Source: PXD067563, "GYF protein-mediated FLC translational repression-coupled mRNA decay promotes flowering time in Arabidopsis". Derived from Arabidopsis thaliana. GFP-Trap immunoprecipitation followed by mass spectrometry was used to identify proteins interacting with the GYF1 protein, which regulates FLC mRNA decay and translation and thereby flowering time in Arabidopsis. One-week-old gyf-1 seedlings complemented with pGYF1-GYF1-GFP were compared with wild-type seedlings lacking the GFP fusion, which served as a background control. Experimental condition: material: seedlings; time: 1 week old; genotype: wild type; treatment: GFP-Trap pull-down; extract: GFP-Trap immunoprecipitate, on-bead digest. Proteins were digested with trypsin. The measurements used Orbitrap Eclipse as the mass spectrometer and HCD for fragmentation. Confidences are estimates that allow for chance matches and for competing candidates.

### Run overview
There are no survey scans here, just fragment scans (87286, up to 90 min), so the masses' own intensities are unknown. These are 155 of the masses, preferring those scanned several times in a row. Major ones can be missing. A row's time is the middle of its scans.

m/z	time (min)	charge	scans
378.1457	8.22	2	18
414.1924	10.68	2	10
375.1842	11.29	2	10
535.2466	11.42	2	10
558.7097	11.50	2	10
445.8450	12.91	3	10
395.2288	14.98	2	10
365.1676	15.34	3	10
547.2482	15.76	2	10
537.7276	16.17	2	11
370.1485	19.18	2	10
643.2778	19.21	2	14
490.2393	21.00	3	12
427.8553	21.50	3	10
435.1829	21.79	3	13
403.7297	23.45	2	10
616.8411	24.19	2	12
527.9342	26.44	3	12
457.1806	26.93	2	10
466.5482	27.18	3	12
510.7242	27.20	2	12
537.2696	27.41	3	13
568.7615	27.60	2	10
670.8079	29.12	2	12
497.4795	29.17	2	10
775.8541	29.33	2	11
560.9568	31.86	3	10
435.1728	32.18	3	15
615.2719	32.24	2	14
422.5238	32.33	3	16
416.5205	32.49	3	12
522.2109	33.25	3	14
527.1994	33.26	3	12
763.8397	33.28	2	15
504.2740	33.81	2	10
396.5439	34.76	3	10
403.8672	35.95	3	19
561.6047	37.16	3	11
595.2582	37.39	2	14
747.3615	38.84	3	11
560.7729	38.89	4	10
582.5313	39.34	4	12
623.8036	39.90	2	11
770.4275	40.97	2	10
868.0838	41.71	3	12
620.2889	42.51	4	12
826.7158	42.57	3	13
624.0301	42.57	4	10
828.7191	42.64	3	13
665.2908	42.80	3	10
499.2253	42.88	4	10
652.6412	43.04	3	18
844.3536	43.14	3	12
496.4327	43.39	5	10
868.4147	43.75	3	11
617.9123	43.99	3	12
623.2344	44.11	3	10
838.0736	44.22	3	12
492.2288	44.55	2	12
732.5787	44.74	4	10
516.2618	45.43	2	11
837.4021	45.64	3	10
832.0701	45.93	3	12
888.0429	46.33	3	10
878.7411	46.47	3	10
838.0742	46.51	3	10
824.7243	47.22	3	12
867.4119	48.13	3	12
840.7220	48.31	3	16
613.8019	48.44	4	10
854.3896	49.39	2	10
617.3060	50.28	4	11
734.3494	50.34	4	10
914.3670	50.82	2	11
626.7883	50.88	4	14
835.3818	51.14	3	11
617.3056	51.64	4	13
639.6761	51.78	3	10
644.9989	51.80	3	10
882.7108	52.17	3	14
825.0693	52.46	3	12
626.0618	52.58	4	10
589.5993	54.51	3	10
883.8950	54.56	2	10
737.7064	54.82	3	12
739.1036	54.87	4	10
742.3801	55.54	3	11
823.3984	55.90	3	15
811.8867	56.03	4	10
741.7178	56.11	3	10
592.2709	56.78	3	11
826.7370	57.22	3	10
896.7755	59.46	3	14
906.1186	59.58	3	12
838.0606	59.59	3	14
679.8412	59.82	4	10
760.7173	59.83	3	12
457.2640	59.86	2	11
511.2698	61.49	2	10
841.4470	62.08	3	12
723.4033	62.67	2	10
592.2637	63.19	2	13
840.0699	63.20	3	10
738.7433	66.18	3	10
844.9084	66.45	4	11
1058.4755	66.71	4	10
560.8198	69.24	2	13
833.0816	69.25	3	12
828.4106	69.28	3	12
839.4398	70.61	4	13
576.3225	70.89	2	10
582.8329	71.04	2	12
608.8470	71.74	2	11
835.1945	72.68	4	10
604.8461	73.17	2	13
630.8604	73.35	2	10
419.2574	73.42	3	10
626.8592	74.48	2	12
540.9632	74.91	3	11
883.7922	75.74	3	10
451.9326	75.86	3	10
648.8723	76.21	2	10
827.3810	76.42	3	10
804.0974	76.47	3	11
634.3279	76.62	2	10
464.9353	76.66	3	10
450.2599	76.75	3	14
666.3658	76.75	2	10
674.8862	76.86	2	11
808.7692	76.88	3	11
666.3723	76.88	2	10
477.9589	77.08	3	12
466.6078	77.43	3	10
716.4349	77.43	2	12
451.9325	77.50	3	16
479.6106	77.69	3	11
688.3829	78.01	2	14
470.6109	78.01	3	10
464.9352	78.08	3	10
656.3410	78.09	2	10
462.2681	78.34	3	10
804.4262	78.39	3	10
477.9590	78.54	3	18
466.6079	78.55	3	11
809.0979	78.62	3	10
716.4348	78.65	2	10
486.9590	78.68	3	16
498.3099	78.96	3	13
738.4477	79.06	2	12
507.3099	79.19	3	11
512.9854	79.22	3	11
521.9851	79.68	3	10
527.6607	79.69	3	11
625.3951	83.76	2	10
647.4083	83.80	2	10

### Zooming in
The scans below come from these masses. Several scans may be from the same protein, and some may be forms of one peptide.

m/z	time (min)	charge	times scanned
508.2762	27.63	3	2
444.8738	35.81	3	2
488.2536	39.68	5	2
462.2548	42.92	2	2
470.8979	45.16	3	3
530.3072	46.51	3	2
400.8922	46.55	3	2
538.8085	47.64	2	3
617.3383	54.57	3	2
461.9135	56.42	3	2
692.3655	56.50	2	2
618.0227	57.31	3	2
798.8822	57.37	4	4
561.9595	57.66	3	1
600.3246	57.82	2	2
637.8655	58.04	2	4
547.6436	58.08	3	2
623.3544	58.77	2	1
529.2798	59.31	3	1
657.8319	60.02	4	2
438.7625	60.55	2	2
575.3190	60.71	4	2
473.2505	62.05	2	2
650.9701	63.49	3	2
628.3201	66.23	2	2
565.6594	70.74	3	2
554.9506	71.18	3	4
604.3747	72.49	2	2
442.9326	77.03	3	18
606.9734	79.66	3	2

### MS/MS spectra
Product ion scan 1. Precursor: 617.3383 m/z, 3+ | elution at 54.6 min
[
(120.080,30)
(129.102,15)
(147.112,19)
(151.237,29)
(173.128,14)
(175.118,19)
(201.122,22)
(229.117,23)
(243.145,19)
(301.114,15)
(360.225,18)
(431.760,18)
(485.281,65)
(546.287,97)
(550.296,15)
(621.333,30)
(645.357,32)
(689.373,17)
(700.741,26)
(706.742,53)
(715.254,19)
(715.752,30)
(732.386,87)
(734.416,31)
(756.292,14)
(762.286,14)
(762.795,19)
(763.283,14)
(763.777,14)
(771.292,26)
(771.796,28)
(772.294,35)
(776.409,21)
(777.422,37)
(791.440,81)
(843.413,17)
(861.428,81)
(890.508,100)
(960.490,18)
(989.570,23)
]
Peaks accounted for: b9 = 890.508, y5 = 546.287, y7 = 732.386, y8 = 861.428, b8 = 791.440, y6 = 645.357, b7 = 734.416, b6 = 621.333, int. VE = 229.117, b10 = 989.570, int. VE-CO = 201.122, y1 = 147.112, y9 = 960.490, y3 = 360.225, y8-H2O = 843.413, y1-H2O = 129.102, b5 = 550.296, int. GEN = 301.114
Ranked matches:
1) ILGHEAIGVVESVGENVK (99%)
Protein: Alcohol dehydrogenase-like 7 (At5g42250, Q9FH04)

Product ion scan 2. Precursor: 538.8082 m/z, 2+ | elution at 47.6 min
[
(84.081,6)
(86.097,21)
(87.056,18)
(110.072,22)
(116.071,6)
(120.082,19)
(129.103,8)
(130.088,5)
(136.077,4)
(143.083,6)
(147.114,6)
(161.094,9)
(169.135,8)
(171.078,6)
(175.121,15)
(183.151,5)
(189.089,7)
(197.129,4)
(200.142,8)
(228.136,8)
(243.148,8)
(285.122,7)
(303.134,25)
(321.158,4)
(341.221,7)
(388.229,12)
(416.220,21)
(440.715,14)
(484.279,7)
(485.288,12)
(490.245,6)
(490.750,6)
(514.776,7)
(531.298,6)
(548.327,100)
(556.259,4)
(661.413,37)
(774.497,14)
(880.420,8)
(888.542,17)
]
Peaks accounted for: y4 = 548.327, y5 = 661.413, b3 = 303.134, b4 = 416.220, Imm-L/I = 86.097, Imm-N = 87.056, y7 = 888.542, y1 = 175.121, y6 = 774.497, a2 = 161.094, int. NL = 228.136, int. NL-CO = 200.142, int. NLI = 341.221, b2 = 189.089, b3-H2O = 285.122, y4-NH3 = 531.298, b2-H2O = 171.078, Imm-Y = 136.077, y2-NH3 = 321.158
Ranked matches:
1) STNLIPIYR (99%)
Protein: Anthranilate synthase alpha subunit 1, chloroplastic (ASA1, P32068)

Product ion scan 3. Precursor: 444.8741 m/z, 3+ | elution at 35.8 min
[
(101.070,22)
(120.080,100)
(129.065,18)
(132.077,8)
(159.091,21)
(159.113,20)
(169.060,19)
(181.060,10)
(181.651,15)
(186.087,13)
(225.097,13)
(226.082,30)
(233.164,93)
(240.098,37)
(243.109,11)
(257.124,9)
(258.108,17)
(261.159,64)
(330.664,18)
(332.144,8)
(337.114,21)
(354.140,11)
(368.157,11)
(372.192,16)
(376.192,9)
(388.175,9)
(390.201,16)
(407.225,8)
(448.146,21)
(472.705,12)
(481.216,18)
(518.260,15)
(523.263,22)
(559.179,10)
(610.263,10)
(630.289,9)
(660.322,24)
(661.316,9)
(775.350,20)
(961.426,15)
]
Peaks accounted for: Imm-F = 120.080, y5 = 660.322, Imm-Q = 101.070, y4 = 523.263, Imm-W = 159.091, y6 = 775.350, b2-NH3 = 169.060, y5^2 = 330.664, y7^2 = 481.216, b4 = 372.192, y7 = 961.426, b2 = 186.087, y7-NH3^2 = 472.705, y3 = 376.192, y6^2 = 388.175
Ranked matches:
1) GQSVWDHFSNR (99%)
Protein: Beta-glucosidase 26, peroxisomal (BGLU26, O64883)

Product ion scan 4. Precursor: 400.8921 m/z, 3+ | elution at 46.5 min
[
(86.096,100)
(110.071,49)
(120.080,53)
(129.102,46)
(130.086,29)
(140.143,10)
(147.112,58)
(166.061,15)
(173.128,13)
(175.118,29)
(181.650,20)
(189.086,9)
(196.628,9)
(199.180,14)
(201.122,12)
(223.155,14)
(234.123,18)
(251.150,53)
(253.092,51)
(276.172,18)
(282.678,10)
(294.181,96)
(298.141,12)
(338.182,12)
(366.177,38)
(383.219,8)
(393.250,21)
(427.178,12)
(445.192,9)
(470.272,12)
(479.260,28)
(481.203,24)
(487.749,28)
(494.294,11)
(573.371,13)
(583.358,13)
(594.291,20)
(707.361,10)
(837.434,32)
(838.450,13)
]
Peaks accounted for: Imm-L/I = 86.096, y2 = 294.181, y1 = 147.112, int. LH = 251.150, Imm-F = 120.080, int. HD = 253.092, Imm-H = 110.071, y1-H2O = 129.102, int. LHD = 366.177, y7 = 837.434, y1-NH3 = 130.086, b4 = 479.260, y8^2 = 487.749, int. HDLD = 481.203, y3 = 393.250, y2-H2O = 276.172, a2 = 199.180, int. LH-CO = 223.155, int. TV-CO = 173.128, int. TV = 201.122, y4 = 494.294, int. DLDT = 445.192
Ranked matches:
1) ILHDLDTVFK (99%)
Protein: Phospholipase D delta (PLDDELTA, Q9C5Y0)

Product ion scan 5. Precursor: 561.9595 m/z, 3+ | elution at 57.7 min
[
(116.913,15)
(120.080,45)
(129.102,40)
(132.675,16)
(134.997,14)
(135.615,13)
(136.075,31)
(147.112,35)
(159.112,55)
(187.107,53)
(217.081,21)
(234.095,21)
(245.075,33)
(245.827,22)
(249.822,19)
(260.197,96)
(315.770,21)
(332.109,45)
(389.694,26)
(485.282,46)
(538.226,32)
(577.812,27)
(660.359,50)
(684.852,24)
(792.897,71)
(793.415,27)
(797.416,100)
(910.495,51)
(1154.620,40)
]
Peaks accounted for: y7 = 797.416, y2 = 260.197, y14^2 = 792.897, a2 = 159.112, b2 = 187.107, y8 = 910.495, y6 = 660.359, int. SED = 332.109, y1-H2O = 129.102, y10 = 1154.620, y1 = 147.112, int. ED = 245.075, y10^2 = 577.812, int. SE = 217.081
Ranked matches:
1) VSEDVMLLHGDLDLK (99%)
Protein: Phospholipase D delta (PLDDELTA, Q9C5Y0)

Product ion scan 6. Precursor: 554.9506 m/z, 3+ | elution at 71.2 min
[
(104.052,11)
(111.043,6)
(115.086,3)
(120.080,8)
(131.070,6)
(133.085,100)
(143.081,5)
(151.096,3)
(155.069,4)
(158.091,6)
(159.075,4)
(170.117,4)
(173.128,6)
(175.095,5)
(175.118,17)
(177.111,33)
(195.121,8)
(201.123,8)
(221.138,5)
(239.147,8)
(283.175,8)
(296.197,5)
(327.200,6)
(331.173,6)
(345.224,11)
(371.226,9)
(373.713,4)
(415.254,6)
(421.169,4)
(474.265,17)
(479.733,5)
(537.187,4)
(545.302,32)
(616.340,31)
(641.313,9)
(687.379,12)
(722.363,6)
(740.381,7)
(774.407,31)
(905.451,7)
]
Peaks accounted for: y5 = 545.302, y6 = 616.340, y8 = 774.407, y1 = 175.118, y4 = 474.265, y7 = 687.379, y3 = 345.224, Imm-M = 104.052, b6-H2O = 641.313, b2 = 201.123, b7-H2O = 740.381, y9 = 905.451, a2 = 173.128, y1-NH3 = 158.091, b3-H2O = 296.197, int. AA = 143.081, int. SA = 159.075, int. AA-CO = 115.086
Ranked matches:
1) VTIEESVMSAAAEAVR (99%)
Protein: tRNA (guanine-N(7)-)-methyltransferase non-catalytic subunit (TRM82, Q93WD7)

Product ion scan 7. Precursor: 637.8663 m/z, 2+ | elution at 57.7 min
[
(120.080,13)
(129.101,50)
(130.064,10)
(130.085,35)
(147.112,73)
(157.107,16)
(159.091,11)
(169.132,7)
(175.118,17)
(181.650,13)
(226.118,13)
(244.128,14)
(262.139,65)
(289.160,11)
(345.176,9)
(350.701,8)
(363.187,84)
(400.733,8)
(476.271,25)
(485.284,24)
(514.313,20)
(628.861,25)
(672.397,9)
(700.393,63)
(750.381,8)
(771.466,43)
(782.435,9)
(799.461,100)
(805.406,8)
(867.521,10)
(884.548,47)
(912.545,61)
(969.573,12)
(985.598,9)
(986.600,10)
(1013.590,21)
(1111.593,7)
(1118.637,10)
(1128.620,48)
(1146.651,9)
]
Peaks accounted for: b6 = 799.461, y3 = 363.187, y1 = 147.112, y2 = 262.139, b5 = 700.393, b7 = 912.545, y1-H2O = 129.101, b9 = 1128.620, a7 = 884.548, a6 = 771.466, y1-NH3 = 130.085, y4 = 476.271, precursor-H2O^2 = 628.861, b8 = 1013.590, b4 = 514.313, y2-H2O = 244.128, Imm-F = 120.080, Imm-W = 159.091, a8 13C = 986.600, b6-NH3 = 782.435, a8 = 985.598, y3-H2O = 345.176, a5 = 672.397, b5^2 = 350.701, b9-NH3 = 1111.593
Ranked matches:
1) RPFLWVITDK (99%)
Protein: UDP-glycosyltransferase 75B1 (UGT75B1, Q9LR44) (or a close relative)

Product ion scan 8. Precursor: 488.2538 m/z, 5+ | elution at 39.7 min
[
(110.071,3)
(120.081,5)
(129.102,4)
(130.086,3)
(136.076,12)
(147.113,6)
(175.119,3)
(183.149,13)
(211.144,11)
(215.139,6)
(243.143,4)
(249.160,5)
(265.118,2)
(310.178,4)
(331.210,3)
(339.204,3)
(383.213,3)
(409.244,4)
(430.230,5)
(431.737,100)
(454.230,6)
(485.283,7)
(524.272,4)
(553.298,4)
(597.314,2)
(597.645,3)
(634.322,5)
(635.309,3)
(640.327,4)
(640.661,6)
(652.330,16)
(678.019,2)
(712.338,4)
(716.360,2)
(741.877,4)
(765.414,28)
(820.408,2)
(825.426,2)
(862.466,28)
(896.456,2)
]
Peaks accounted for: Imm-Y = 136.076, a2 = 215.139, y17^3 13C = 640.661, y17^3 = 640.327, y13^2 = 741.877, y6 = 712.338, y16^3 13C = 597.645, Imm-H = 110.071, y3 = 331.210, y1 = 175.119, y16^3 = 597.314, y18^3 = 678.019, y8 = 896.456, y7 = 825.426
Ranked matches:
1) LEYIEGHIHAIHQAIHEDGVR (90%)
Protein: Beta-glucosidase 26, peroxisomal (BGLU26, O64883)

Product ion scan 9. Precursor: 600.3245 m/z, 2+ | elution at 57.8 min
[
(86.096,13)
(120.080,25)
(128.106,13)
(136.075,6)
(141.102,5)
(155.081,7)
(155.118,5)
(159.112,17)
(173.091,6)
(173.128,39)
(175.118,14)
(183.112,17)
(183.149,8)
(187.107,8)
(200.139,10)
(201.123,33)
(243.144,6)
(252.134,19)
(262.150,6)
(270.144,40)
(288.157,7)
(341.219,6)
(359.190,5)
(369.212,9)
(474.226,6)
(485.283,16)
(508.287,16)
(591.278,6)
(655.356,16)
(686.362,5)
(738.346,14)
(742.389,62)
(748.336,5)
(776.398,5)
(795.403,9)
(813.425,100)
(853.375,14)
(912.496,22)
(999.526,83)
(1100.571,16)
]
Peaks accounted for: y7 = 813.425, y9 = 999.526, y6 = 742.389, b3-H2O = 270.144, a2 = 173.128, b2 = 201.123, Imm-F = 120.080, y8 = 912.496, int. SV-CO = 159.112, b2-H2O = 183.112, y5 = 655.356, y4 = 508.287, y10 = 1100.571, y1 = 175.118, b4-H2O = 369.212, int. SV = 187.107, b3 = 288.157, y2 = 262.150, int. TSVA = 359.190
Ranked matches:
1) VTSVASFFVSR (99%)
Protein: Transaldolase (AN1_LOCUS22108, A0A654G0W2)

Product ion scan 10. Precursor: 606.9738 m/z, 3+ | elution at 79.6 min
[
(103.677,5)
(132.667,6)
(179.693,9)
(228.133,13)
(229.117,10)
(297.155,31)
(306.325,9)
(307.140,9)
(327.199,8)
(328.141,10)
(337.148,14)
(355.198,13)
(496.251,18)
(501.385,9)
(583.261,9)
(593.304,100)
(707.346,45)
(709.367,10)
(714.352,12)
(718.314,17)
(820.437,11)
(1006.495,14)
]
Peaks accounted for: y5 = 593.304, y6 = 707.346, y5^2 = 297.155, y4 = 496.251, y9 = 1006.495, b4 = 355.198, int. LN = 228.133, b7 = 714.352, y7 = 820.437, int. DL = 229.117
Ranked matches:
1) SGPLMDLVDALNPGTYR (90%)
Protein: Uric acid degradation bifunctional protein TTL (TTL, Q9LVM5)

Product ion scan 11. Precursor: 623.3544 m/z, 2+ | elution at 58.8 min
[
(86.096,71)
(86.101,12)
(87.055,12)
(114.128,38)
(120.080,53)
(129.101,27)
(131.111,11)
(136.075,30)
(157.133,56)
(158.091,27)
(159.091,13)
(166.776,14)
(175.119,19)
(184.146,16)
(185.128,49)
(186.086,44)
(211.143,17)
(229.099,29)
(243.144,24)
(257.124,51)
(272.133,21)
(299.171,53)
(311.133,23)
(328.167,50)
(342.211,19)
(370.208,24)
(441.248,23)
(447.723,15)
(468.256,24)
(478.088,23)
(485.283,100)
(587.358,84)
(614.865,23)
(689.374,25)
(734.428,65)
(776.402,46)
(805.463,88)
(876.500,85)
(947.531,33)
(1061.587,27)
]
Peaks accounted for: y7 = 805.463, y8 = 876.500, y5 = 587.358, Imm-L/I = 86.096, y6 = 734.428, a2 = 157.133, Imm-F = 120.080, b3 = 299.171, int. ANA = 257.124, int. PMV = 328.167, b2 = 185.128, int. AN = 186.086, y9 = 947.531, int. PM = 229.099, y10 = 1061.587, y1-H2O = 129.101, int. AN-CO = 158.091, b4 = 370.208, b5 = 441.248, a4 = 342.211, Imm-N = 87.055
Ranked matches:
1) LANAAAFPMVLK (99%)
Protein: Indole glucosinolate O-methyltransferase 1 (IGMT1, Q9LPU5) (or a close relative)

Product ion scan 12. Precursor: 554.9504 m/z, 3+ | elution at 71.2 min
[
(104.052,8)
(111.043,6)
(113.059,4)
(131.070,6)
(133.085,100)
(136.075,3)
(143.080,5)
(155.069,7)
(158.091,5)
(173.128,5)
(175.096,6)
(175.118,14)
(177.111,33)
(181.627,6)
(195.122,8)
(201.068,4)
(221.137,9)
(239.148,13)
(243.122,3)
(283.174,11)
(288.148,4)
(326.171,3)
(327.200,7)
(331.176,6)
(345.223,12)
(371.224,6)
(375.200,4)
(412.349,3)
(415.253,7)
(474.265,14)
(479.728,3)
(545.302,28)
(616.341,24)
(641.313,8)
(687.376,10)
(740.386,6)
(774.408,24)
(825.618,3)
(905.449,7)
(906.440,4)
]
The same precursor as scan 6 and at about the same time. Recurring here: that scan's y1, y3, y4, y5, y6, y7, y8 and y9.
Peaks accounted for: y5 = 545.302, y6 = 616.341, y8 = 774.408, y1 = 175.118, y4 = 474.265, y3 = 345.223, y7 = 687.376, b6-H2O = 641.313, Imm-M = 104.052, y9 = 905.449, b7-H2O = 740.386, a2 = 173.128, y1-NH3 = 158.091
Ranked matches:
1) VTIEESVMSAAAEAVR (99%)
Protein: tRNA (guanine-N(7)-)-methyltransferase non-catalytic subunit (TRM82, Q93WD7)

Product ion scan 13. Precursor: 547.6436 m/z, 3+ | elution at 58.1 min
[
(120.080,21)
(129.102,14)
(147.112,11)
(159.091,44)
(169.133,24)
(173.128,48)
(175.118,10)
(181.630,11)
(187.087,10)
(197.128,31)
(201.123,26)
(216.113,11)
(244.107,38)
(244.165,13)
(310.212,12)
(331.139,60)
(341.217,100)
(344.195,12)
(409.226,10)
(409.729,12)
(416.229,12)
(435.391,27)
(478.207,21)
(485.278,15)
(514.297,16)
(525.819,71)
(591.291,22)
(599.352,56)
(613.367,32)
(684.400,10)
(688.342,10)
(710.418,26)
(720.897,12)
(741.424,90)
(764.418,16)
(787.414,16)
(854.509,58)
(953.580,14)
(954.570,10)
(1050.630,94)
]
Peaks accounted for: y3 = 341.217, y11 = 1050.630, y8 = 741.424, y11^2 = 525.819, int. SGW = 331.139, y9 = 854.509, y12^2 = 599.352, a2 = 173.128, Imm-W = 159.091, int. GW = 244.107, y6 = 613.367, int. PV = 197.128, b2 = 201.123, int. PV-CO = 169.133, b5 = 591.291, Imm-F = 120.080, int. SGWF = 478.207, b7 = 787.414, y15^2 = 764.418, y1-H2O = 129.102, y10 = 953.580, y2 = 244.165, y14^2 = 720.897, int. PVL = 310.212, int. FPV = 344.195, int. GW-CO = 216.113, y1 = 147.112, b6 = 688.342, y7 = 684.400
Ranked matches:
1) ISGWFPVLGASGKPPK (99%)
Protein: Phospholipase D delta (PLDDELTA, Q9C5Y0)

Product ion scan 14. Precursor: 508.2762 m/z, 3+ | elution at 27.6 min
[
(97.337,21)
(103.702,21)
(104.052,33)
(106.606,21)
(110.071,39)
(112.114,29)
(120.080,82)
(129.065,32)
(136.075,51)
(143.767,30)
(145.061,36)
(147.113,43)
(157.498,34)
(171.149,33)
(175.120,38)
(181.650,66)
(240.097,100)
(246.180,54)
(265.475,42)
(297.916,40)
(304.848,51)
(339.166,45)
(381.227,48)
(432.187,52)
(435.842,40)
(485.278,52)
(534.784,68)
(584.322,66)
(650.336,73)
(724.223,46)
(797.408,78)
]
Peaks accounted for: b2-NH3 = 240.097, Imm-F = 120.080, y6 = 797.408, y5 = 650.336, y9^2 = 534.784, y10^2 = 584.322, b3-NH3 = 339.166, y1 = 147.113, Imm-H = 110.071
Ranked matches:
1) QQVVGTLFTHHQK (90%)
Protein: a variant or close relative of Phospholipase D delta (PLDDELTA, Q9C5Y0)

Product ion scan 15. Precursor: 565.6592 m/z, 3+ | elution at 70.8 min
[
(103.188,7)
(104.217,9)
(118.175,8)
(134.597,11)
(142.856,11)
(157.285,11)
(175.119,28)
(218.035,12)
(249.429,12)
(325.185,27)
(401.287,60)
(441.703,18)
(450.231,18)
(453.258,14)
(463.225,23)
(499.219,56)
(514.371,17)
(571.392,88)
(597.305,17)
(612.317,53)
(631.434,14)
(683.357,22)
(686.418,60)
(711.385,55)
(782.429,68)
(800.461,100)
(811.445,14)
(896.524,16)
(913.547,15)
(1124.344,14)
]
Peaks accounted for: y7 = 800.461, y5 = 571.392, b8 = 782.429, y3 = 401.287, y6 = 686.418, b7 = 711.385, b6 = 612.317, y1 = 175.119, b3 = 325.185, y4 = 514.371, y8-NH3 = 896.524, y8 = 913.547
Ranked matches:
1) VPQVGMVAINDGILLR (99%)
Protein: Farnesyl pyrophosphate synthase 1, mitochondrial (FPS1, Q09152)

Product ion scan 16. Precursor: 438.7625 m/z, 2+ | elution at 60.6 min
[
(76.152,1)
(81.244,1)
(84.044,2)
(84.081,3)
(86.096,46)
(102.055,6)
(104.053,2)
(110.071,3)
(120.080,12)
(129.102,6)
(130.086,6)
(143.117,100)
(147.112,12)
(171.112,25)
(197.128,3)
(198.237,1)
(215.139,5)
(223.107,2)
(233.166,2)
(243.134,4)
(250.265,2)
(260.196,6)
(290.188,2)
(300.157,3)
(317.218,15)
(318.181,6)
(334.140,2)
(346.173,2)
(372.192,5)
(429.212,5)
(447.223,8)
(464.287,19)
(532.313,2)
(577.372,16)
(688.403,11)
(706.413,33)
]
Peaks accounted for: a2 = 143.117, Imm-L/I = 86.096, y6 = 706.413, b2 = 171.112, y4 = 464.287, y5 = 577.372, y3 = 317.218, y1 = 147.112, Imm-F = 120.080, y6-H2O = 688.403, int. ELFG = 447.223, y1-NH3 = 130.086, Imm-E = 102.055, y1-H2O = 129.102, int. LFG = 318.181, y2 = 260.196, int. LE-CO = 215.139, int. LE = 243.134, b3 = 300.157, Imm-K-NH3 = 84.081, Imm-E-H2O = 84.044
Ranked matches:
1) GLELFGIK (99%)
Protein: hypothetical protein (AT9943_LOCUS18928, A0A7G2F7P3)

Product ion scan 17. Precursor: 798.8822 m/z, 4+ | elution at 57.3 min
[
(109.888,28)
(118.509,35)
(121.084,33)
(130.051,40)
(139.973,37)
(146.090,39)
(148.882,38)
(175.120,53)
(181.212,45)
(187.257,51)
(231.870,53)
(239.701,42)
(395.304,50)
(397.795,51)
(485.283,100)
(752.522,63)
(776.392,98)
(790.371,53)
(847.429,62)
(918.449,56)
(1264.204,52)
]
Peaks accounted for: nothing assigned
Ranked matches: no reliable match

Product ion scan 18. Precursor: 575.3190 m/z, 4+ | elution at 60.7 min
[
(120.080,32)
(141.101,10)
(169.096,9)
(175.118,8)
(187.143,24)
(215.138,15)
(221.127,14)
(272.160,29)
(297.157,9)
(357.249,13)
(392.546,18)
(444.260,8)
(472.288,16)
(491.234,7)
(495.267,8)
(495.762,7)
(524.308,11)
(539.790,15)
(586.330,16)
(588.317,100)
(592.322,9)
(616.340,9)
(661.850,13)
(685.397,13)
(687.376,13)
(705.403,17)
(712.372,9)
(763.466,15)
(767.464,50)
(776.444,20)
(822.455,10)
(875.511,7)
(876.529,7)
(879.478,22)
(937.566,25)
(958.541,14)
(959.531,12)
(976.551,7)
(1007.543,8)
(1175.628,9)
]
Peaks accounted for: y11^2 = 588.317, Imm-F = 120.080, y8 = 879.478, b7 = 776.444, y11^3 = 392.546, int. PPHFLL = 705.403, y4 = 472.288, y5 = 586.330, y10^2 = 539.790, b9-H2O = 958.541, y6 = 685.397, y12^2 = 661.850, y7 = 822.455, a2 = 141.101, y11 = 1175.628, y13^2 = 712.372, int. PPHFL = 592.322, int. PAQ = 297.157, b2 = 169.096, y1 = 175.118, y9 = 1007.543, y9-H2O^2 = 495.267, b8 = 875.511, y9-NH3^2 = 495.762, b9 = 976.551, int. PAQGH = 491.234
Ranked matches:
1) APPHFLLVTFPAQGHVNPSLR (99%)
Protein: UDP-glycosyltransferase 75B1 (UGT75B1, Q9LR44)

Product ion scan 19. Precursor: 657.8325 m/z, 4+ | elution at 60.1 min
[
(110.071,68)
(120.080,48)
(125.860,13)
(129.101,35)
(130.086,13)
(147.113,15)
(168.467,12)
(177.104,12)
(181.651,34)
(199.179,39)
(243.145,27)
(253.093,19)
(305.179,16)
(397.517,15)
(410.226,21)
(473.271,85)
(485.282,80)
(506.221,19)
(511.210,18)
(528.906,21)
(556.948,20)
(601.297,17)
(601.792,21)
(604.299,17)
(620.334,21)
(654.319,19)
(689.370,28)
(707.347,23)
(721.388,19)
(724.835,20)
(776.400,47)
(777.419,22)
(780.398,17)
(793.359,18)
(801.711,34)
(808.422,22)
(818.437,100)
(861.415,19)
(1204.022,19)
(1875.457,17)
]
Peaks accounted for: y8 = 818.437, y5 = 473.271, Imm-H = 110.071, Imm-F = 120.080, a2 = 199.179, y1-H2O = 129.101, b6-H2O = 689.370, b7 = 808.422, y6 = 620.334, y15^2 = 861.415, y7 = 721.388, int. FKDD = 506.221, int. HD = 253.093, b13^2 = 780.398, b15^3 = 604.299, y3 = 305.179, y1 = 147.113, y1-NH3 = 130.086
Ranked matches:
1) ILHDLDTVFKDDFHNPTFPAGTK (90%)
Protein: Phospholipase D delta (PLDDELTA, Q9C5Y0)

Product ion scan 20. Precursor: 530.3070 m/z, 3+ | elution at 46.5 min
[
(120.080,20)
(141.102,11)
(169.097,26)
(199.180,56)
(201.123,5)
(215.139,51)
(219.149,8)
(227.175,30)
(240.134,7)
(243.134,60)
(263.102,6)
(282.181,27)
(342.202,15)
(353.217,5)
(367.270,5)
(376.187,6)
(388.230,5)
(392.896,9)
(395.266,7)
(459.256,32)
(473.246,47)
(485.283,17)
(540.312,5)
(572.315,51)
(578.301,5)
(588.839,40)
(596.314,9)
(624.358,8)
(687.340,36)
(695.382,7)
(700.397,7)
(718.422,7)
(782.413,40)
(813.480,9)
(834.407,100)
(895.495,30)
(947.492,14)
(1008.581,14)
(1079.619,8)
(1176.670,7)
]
Peaks accounted for: b2 = 243.134, a2 = 215.139, y11^2 = 588.839, y7 = 782.413, y4 = 459.256, y8 = 895.495, int. PAL = 282.181, b3 = 342.202, y9 = 1008.581, y5 = 596.314, y10 = 1079.619, y12^2 = 624.358, y6 = 695.382, y11 = 1176.670, int. APA = 240.134, int. PALI = 395.266, y5-H2O = 578.301, int. APAL = 353.217, y10^2 = 540.312
Ranked matches:
1) LEVAPALISVHPSQK (99%)
Protein: tRNA (guanine-N(7)-)-methyltransferase non-catalytic subunit (TRM82, Q93WD7)
Further peaks fit a co-eluting peptide: ILFDVPNSR/2 at m/z 530.79, with b2 = 227.175, y4 = 473.246, y5 = 572.315, y6 = 687.340, y7 = 834.407, y8 = 947.492

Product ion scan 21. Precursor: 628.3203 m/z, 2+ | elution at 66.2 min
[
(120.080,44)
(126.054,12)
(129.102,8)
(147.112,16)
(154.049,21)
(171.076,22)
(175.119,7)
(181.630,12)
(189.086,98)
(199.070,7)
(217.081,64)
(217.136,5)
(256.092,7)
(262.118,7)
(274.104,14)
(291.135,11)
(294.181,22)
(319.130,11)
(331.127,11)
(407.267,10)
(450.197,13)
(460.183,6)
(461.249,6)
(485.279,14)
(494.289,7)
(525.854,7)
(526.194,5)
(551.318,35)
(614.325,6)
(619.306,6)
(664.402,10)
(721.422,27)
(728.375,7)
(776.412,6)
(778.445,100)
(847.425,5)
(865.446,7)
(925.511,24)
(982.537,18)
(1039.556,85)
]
Peaks accounted for: y8 = 778.445, a2 = 189.086, y11 = 1039.556, b2 = 217.081, Imm-F = 120.080, y5 = 551.318, y7 = 721.422, y9 = 925.511, y2 = 294.181, y10 = 982.537, y1 = 147.112, b3 = 274.104, b4 = 331.127, y3 = 407.267, y6 = 664.402, y1-H2O = 129.102, b3-H2O = 256.092, y4 = 494.289, int. GGF = 262.118, b2-H2O = 199.070, precursor-H2O^2 = 619.306, b5-H2O = 460.183
Ranked matches:
1) SEGGFGGLGSLFK (99%)
Protein: Thylakoid soluble phosphoprotein (F13I12.120, Q9SD66)

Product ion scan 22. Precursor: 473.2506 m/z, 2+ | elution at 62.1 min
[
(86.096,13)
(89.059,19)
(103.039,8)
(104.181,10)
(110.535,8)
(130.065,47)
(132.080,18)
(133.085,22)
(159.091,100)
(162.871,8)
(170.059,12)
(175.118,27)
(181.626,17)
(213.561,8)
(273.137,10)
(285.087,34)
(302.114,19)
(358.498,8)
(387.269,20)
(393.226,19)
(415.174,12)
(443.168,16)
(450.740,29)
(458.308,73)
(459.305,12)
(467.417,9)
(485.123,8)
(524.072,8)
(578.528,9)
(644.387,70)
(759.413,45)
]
Peaks accounted for: Imm-W = 159.091, y4 = 458.308, y5 = 644.387, y6 = 759.413, y1 = 175.118, y3 = 387.269, b2 = 302.114, Imm-L/I = 86.096
Ranked matches:
1) WDWAVLR (99%)
Protein: Ribonucleoside-diphosphate reductase large subunit (RNR1, Q9SJ20)

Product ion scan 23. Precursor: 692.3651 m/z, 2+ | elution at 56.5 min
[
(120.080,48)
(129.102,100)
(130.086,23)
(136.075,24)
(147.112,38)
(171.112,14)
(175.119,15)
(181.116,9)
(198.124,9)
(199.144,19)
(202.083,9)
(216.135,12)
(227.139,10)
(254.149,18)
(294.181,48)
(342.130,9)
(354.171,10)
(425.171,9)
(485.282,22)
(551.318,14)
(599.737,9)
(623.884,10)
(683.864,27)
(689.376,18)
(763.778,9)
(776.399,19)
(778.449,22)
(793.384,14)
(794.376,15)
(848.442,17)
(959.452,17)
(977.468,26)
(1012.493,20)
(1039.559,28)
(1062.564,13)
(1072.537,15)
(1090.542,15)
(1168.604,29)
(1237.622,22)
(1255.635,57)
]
Relative to scan 21, this peptide measures about 128.09 Da heavier. Shared peaks include that scan's y1, y2, y5, y8 and y11.
Peaks accounted for: y1-H2O = 129.102, y13 = 1255.635, Imm-F = 120.080, y2 = 294.181, y1 = 147.112, y12 = 1168.604, y11 = 1039.559, b11 = 977.468, y1-NH3 = 130.086, y8 = 778.449, b13 = 1237.622, b11-H2O = 959.452, b12 = 1090.542, b12-H2O = 1072.537, int. GL = 171.112, y5 = 551.318, a12 = 1062.564, b2 = 216.135, b2-H2O = 198.124
Ranked matches:
1) KSEGGFGGLGSLFK (99%)
Protein: Thylakoid soluble phosphoprotein (F13I12.120, Q9SD66)

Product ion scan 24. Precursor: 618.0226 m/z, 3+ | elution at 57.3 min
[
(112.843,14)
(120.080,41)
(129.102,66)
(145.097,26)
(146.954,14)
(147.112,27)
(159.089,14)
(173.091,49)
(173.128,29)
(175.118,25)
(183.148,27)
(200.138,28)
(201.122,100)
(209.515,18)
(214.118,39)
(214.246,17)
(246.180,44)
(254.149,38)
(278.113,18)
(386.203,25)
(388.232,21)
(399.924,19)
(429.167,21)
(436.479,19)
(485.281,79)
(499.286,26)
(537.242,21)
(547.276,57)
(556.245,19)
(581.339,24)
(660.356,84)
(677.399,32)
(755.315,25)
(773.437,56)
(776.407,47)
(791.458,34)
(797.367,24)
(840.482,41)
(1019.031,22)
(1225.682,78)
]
Peaks accounted for: int. TV = 201.122, y6 = 660.356, y11 = 1225.682, y1-H2O = 129.102, y5 = 547.276, y7 = 773.437, b2 = 173.091, y2 = 246.180, y15^2 = 840.482, int. VN = 214.118, b3-H2O = 254.149, y12^2 = 677.399, int. TV-CO = 173.128, y1 = 147.112, a2 = 145.097, b5 = 499.286, b4 = 386.203
Ranked matches:
1) ATVNIKPNLQIIADDVK (99%)
Protein: Protein ABCI7, chloroplastic (ABCI7, Q9LQK7)

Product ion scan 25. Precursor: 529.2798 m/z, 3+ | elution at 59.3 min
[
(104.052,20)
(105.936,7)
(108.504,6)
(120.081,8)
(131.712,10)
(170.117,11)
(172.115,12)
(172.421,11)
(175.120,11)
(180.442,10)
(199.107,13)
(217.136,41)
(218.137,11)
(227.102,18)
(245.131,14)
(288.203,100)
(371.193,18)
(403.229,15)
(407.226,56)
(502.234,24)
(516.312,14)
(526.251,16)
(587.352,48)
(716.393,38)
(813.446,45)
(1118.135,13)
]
Peaks accounted for: y2 = 288.203, y7^2 = 407.226, y5 = 587.352, y7 = 813.446, a2 = 217.136, y6 = 716.393, b4 = 502.234, Imm-M = 104.052, int. LEQ = 371.193, int. PE = 227.102, int. PEALD = 526.251, y3 = 403.229, b2 = 245.131, y4 = 516.312, int. TP = 199.107, a2 13C = 218.137, y1 = 175.120
Ranked matches:
1) MLEQIGTPEALDLR (99%)
Protein: Transaldolase (AN1_LOCUS22108, A0A654G0W2)

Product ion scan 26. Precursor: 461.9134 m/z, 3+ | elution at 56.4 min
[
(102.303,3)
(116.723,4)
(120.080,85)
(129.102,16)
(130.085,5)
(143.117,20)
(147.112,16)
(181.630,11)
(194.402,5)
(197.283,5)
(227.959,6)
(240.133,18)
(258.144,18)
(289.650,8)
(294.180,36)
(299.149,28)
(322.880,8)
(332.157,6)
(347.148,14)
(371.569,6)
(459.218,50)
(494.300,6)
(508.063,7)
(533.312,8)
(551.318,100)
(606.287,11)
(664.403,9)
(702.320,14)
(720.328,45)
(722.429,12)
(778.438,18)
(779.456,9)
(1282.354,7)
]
The same neutral mass as scan 23, at another charge and at about the same time. Recurring here: scan 23's y1, y2, y5 and y8.
Peaks accounted for: y5 = 551.318, Imm-F = 120.080, b5 = 459.218, b8 = 720.328, y2 = 294.180, y8 = 778.438, int. LGS = 258.144, int. LGS-H2O = 240.133, y1 = 147.112, y1-H2O = 129.102, b8-H2O = 702.320, b6 = 606.287, y6 = 664.403, y5-H2O = 533.312, y4 = 494.300, b7^2 = 332.157, y1-NH3 = 130.085
Ranked matches:
1) KSEGGFGGLGSLFK (98%)
Protein: Thylakoid soluble phosphoprotein (F13I12.120, Q9SD66)

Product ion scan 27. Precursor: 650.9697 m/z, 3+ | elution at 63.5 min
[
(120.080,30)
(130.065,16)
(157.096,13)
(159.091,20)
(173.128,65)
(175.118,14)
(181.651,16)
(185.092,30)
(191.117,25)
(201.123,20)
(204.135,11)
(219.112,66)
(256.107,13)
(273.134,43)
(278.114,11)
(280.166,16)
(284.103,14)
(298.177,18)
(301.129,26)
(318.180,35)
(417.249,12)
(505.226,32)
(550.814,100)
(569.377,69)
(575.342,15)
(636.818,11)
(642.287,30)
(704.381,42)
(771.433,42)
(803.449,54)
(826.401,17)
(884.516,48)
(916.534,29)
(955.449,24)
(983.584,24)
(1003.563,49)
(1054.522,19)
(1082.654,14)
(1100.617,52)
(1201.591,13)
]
Peaks accounted for: a2 = 273.134, int. AFV = 318.180, y5 = 505.226, Imm-F = 120.080, y6 = 642.287, b2 = 301.129, y9 = 955.449, Imm-W = 159.091, y10 = 1054.522, y8 = 826.401, b2-NH3 = 284.103, y11 = 1201.591, y12^2 = 636.818, y2 = 204.135
Ranked matches:
1) NWNYTAFVEAIHN(deam)GEGK (95%)
Protein: Pyruvate decarboxylase 2 (PDC2, Q9FFT4)

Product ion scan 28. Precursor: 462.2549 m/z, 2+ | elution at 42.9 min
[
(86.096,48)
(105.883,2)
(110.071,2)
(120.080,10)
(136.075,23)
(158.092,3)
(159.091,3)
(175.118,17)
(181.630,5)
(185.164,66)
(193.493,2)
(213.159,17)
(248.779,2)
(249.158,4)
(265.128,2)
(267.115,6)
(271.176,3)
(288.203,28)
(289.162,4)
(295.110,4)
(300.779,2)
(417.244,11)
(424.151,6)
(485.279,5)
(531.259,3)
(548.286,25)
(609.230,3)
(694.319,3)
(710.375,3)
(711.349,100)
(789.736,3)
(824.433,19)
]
Peaks accounted for: y5 = 711.349, a2 = 185.164, Imm-L/I = 86.096, y2 = 288.203, y4 = 548.286, Imm-Y = 136.075, y6 = 824.433, y1 = 175.118, b2 = 213.159, y3 = 417.244, int. YM-CO = 267.115, int. YME = 424.151, int. YM = 295.110, y1-NH3 = 158.092, y5-NH3 = 694.319, y2-NH3 = 271.176, y4-NH3 = 531.259
Ranked matches:
1) VLYMEIR (99%)
Protein: Photosystem I assembly protein Ycf4 (ycf4, P56788)

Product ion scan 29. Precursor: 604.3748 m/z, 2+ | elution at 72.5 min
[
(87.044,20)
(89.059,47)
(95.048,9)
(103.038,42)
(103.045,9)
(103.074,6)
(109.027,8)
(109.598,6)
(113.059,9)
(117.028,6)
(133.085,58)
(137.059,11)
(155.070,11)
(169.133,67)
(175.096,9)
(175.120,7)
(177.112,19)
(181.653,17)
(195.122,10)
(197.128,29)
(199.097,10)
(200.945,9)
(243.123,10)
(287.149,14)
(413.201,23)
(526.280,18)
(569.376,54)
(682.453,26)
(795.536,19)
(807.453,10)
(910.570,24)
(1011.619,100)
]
Peaks accounted for: y9 = 1011.619, a2 = 169.133, y5 = 569.376, b2 = 197.128, y6 = 682.453, y8 = 910.570, b4 = 413.201, y7 = 795.536, b5 = 526.280, y1 = 175.120
Ranked matches:
1) PVTDLLPLIAR (99%)
Protein: Transaldolase (AN1_LOCUS22108, A0A654G0W2)

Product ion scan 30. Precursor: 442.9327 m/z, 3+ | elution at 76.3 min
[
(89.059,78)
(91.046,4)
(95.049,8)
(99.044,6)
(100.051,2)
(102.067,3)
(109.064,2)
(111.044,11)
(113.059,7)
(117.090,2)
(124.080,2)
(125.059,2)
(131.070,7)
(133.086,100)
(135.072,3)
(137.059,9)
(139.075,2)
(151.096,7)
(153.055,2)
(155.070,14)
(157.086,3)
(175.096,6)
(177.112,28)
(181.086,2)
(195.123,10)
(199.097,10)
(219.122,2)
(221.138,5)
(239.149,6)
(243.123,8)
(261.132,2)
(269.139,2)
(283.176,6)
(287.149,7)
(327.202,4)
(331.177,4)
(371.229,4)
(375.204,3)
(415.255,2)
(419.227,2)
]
Peaks accounted for: nothing assigned
Ranked matches: none found

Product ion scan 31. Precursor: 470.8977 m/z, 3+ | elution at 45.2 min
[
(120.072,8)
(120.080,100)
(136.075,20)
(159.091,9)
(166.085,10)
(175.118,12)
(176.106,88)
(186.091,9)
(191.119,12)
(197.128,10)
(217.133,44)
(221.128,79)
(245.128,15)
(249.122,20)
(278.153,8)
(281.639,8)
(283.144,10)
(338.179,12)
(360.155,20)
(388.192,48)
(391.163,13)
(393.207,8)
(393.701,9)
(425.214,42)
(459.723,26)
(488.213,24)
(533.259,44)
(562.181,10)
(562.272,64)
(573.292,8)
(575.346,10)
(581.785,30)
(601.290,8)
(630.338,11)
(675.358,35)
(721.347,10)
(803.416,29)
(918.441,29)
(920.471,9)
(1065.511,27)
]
Peaks accounted for: Imm-F = 120.080, a2 = 221.128, y4 = 562.272, y9^3 = 388.192, int. PF-CO = 217.133, y8^2 = 533.259, y3 = 425.214, y5 = 675.358, y9^2 = 581.785, y7 = 918.441, y6 = 803.416, y8 = 1065.511, y7^2 = 459.723, int. PFDQ = 488.213, int. PFD = 360.155, Imm-Y = 136.075, b2 = 249.122, int. PF = 245.128, int. FDQ = 391.163, y2 = 338.179, y1 = 175.118, y6-NH3^2 = 393.701, y4^2 = 281.639, y6-H2O^2 = 393.207
Ranked matches:
1) FTPFDQIHSYR (99%)
Protein: Phospholipase D delta (PLDDELTA, Q9C5Y0)

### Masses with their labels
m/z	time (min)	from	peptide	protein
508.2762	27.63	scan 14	QQVVGTLFTHHQK	a variant or close relative of PLDDELTA
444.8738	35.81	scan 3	GQSVWDHFSNR	BGLU26
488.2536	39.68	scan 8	LEYIEGHIHAIHQAIHEDGVR	BGLU26
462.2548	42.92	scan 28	VLYMEIR	ycf4
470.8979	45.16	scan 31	FTPFDQIHSYR	PLDDELTA
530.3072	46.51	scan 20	LEVAPALISVHPSQK	TRM82
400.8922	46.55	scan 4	ILHDLDTVFK	PLDDELTA
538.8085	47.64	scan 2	STNLIPIYR	ASA1
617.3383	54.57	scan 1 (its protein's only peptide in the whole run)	ILGHEAIGVVESVGENVK	At5g42250 (rests on one peptide)
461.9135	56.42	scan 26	KSEGGFGGLGSLFK	F13I12.120
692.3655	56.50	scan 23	KSEGGFGGLGSLFK	F13I12.120
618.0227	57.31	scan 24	ATVNIKPNLQIIADDVK	ABCI7
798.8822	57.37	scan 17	unlabelled	-
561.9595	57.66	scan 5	VSEDVMLLHGDLDLK	PLDDELTA
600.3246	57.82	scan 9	VTSVASFFVSR	Transaldolase (A0A654G0W2)
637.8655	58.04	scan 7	RPFLWVITDK	UGT75B1 (or a close relative)
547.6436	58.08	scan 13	ISGWFPVLGASGKPPK	PLDDELTA
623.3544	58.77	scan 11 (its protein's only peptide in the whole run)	LANAAAFPMVLK	IGMT1 (or a close relative) (rests on one peptide)
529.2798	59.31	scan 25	MLEQIGTPEALDLR	Transaldolase (A0A654G0W2)
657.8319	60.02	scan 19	ILHDLDTVFKDDFHNPTFPAGTK	PLDDELTA
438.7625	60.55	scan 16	GLELFGIK	hypothetical protein (A0A7G2F7P3)
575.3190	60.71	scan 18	APPHFLLVTFPAQGHVNPSLR	UGT75B1
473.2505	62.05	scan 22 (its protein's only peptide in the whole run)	WDWAVLR	RNR1 (rests on one peptide)
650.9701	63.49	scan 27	NWNYTAFVEAIHN(deam)GEGK	PDC2
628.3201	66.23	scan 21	SEGGFGGLGSLFK	F13I12.120
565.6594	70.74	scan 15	VPQVGMVAINDGILLR	FPS1
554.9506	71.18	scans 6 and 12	VTIEESVMSAAAEAVR	TRM82
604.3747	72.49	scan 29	PVTDLLPLIAR	Transaldolase (A0A654G0W2)
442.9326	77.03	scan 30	unlabelled	-
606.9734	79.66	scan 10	SGPLMDLVDALNPGTYR	TTL

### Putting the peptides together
- Scans 3 and 8: 2 peptides of Beta-glucosidase 26, peroxisomal (BGLU26, O64883). These scans cover residues 44-54 and 423-443 of its 560 residues.
- Scans 4, 5, 13, 14, 19 and 31: 6 peptides of Phospholipase D delta (PLDDELTA, Q9C5Y0) or of its close relatives.
- Scans 6, 12 and 20: 2 peptides of tRNA (guanine-N(7)-)-methyltransferase non-catalytic subunit (TRM82, Q93WD7). These scans cover residues 16-30 and 381-396 of its 427 residues.
- Scans 7 and 18: 2 peptides of UDP-glycosyltransferase 75B1 (UGT75B1, Q9LR44). These scans cover residues 2-22 and 288-297 of its 469 residues. 1 of the peptides could also come from a close relative.
- Scans 9, 25 and 29: 3 peptides of Transaldolase (AN1_LOCUS22108, A0A654G0W2). These scans cover residues 96-106, 263-273 and 281-294 of its 438 residues.
- Scans 21, 23 and 26: 2 peptides of Thylakoid soluble phosphoprotein (F13I12.120, Q9SD66). These scans cover residues 86-99 of its 100 residues.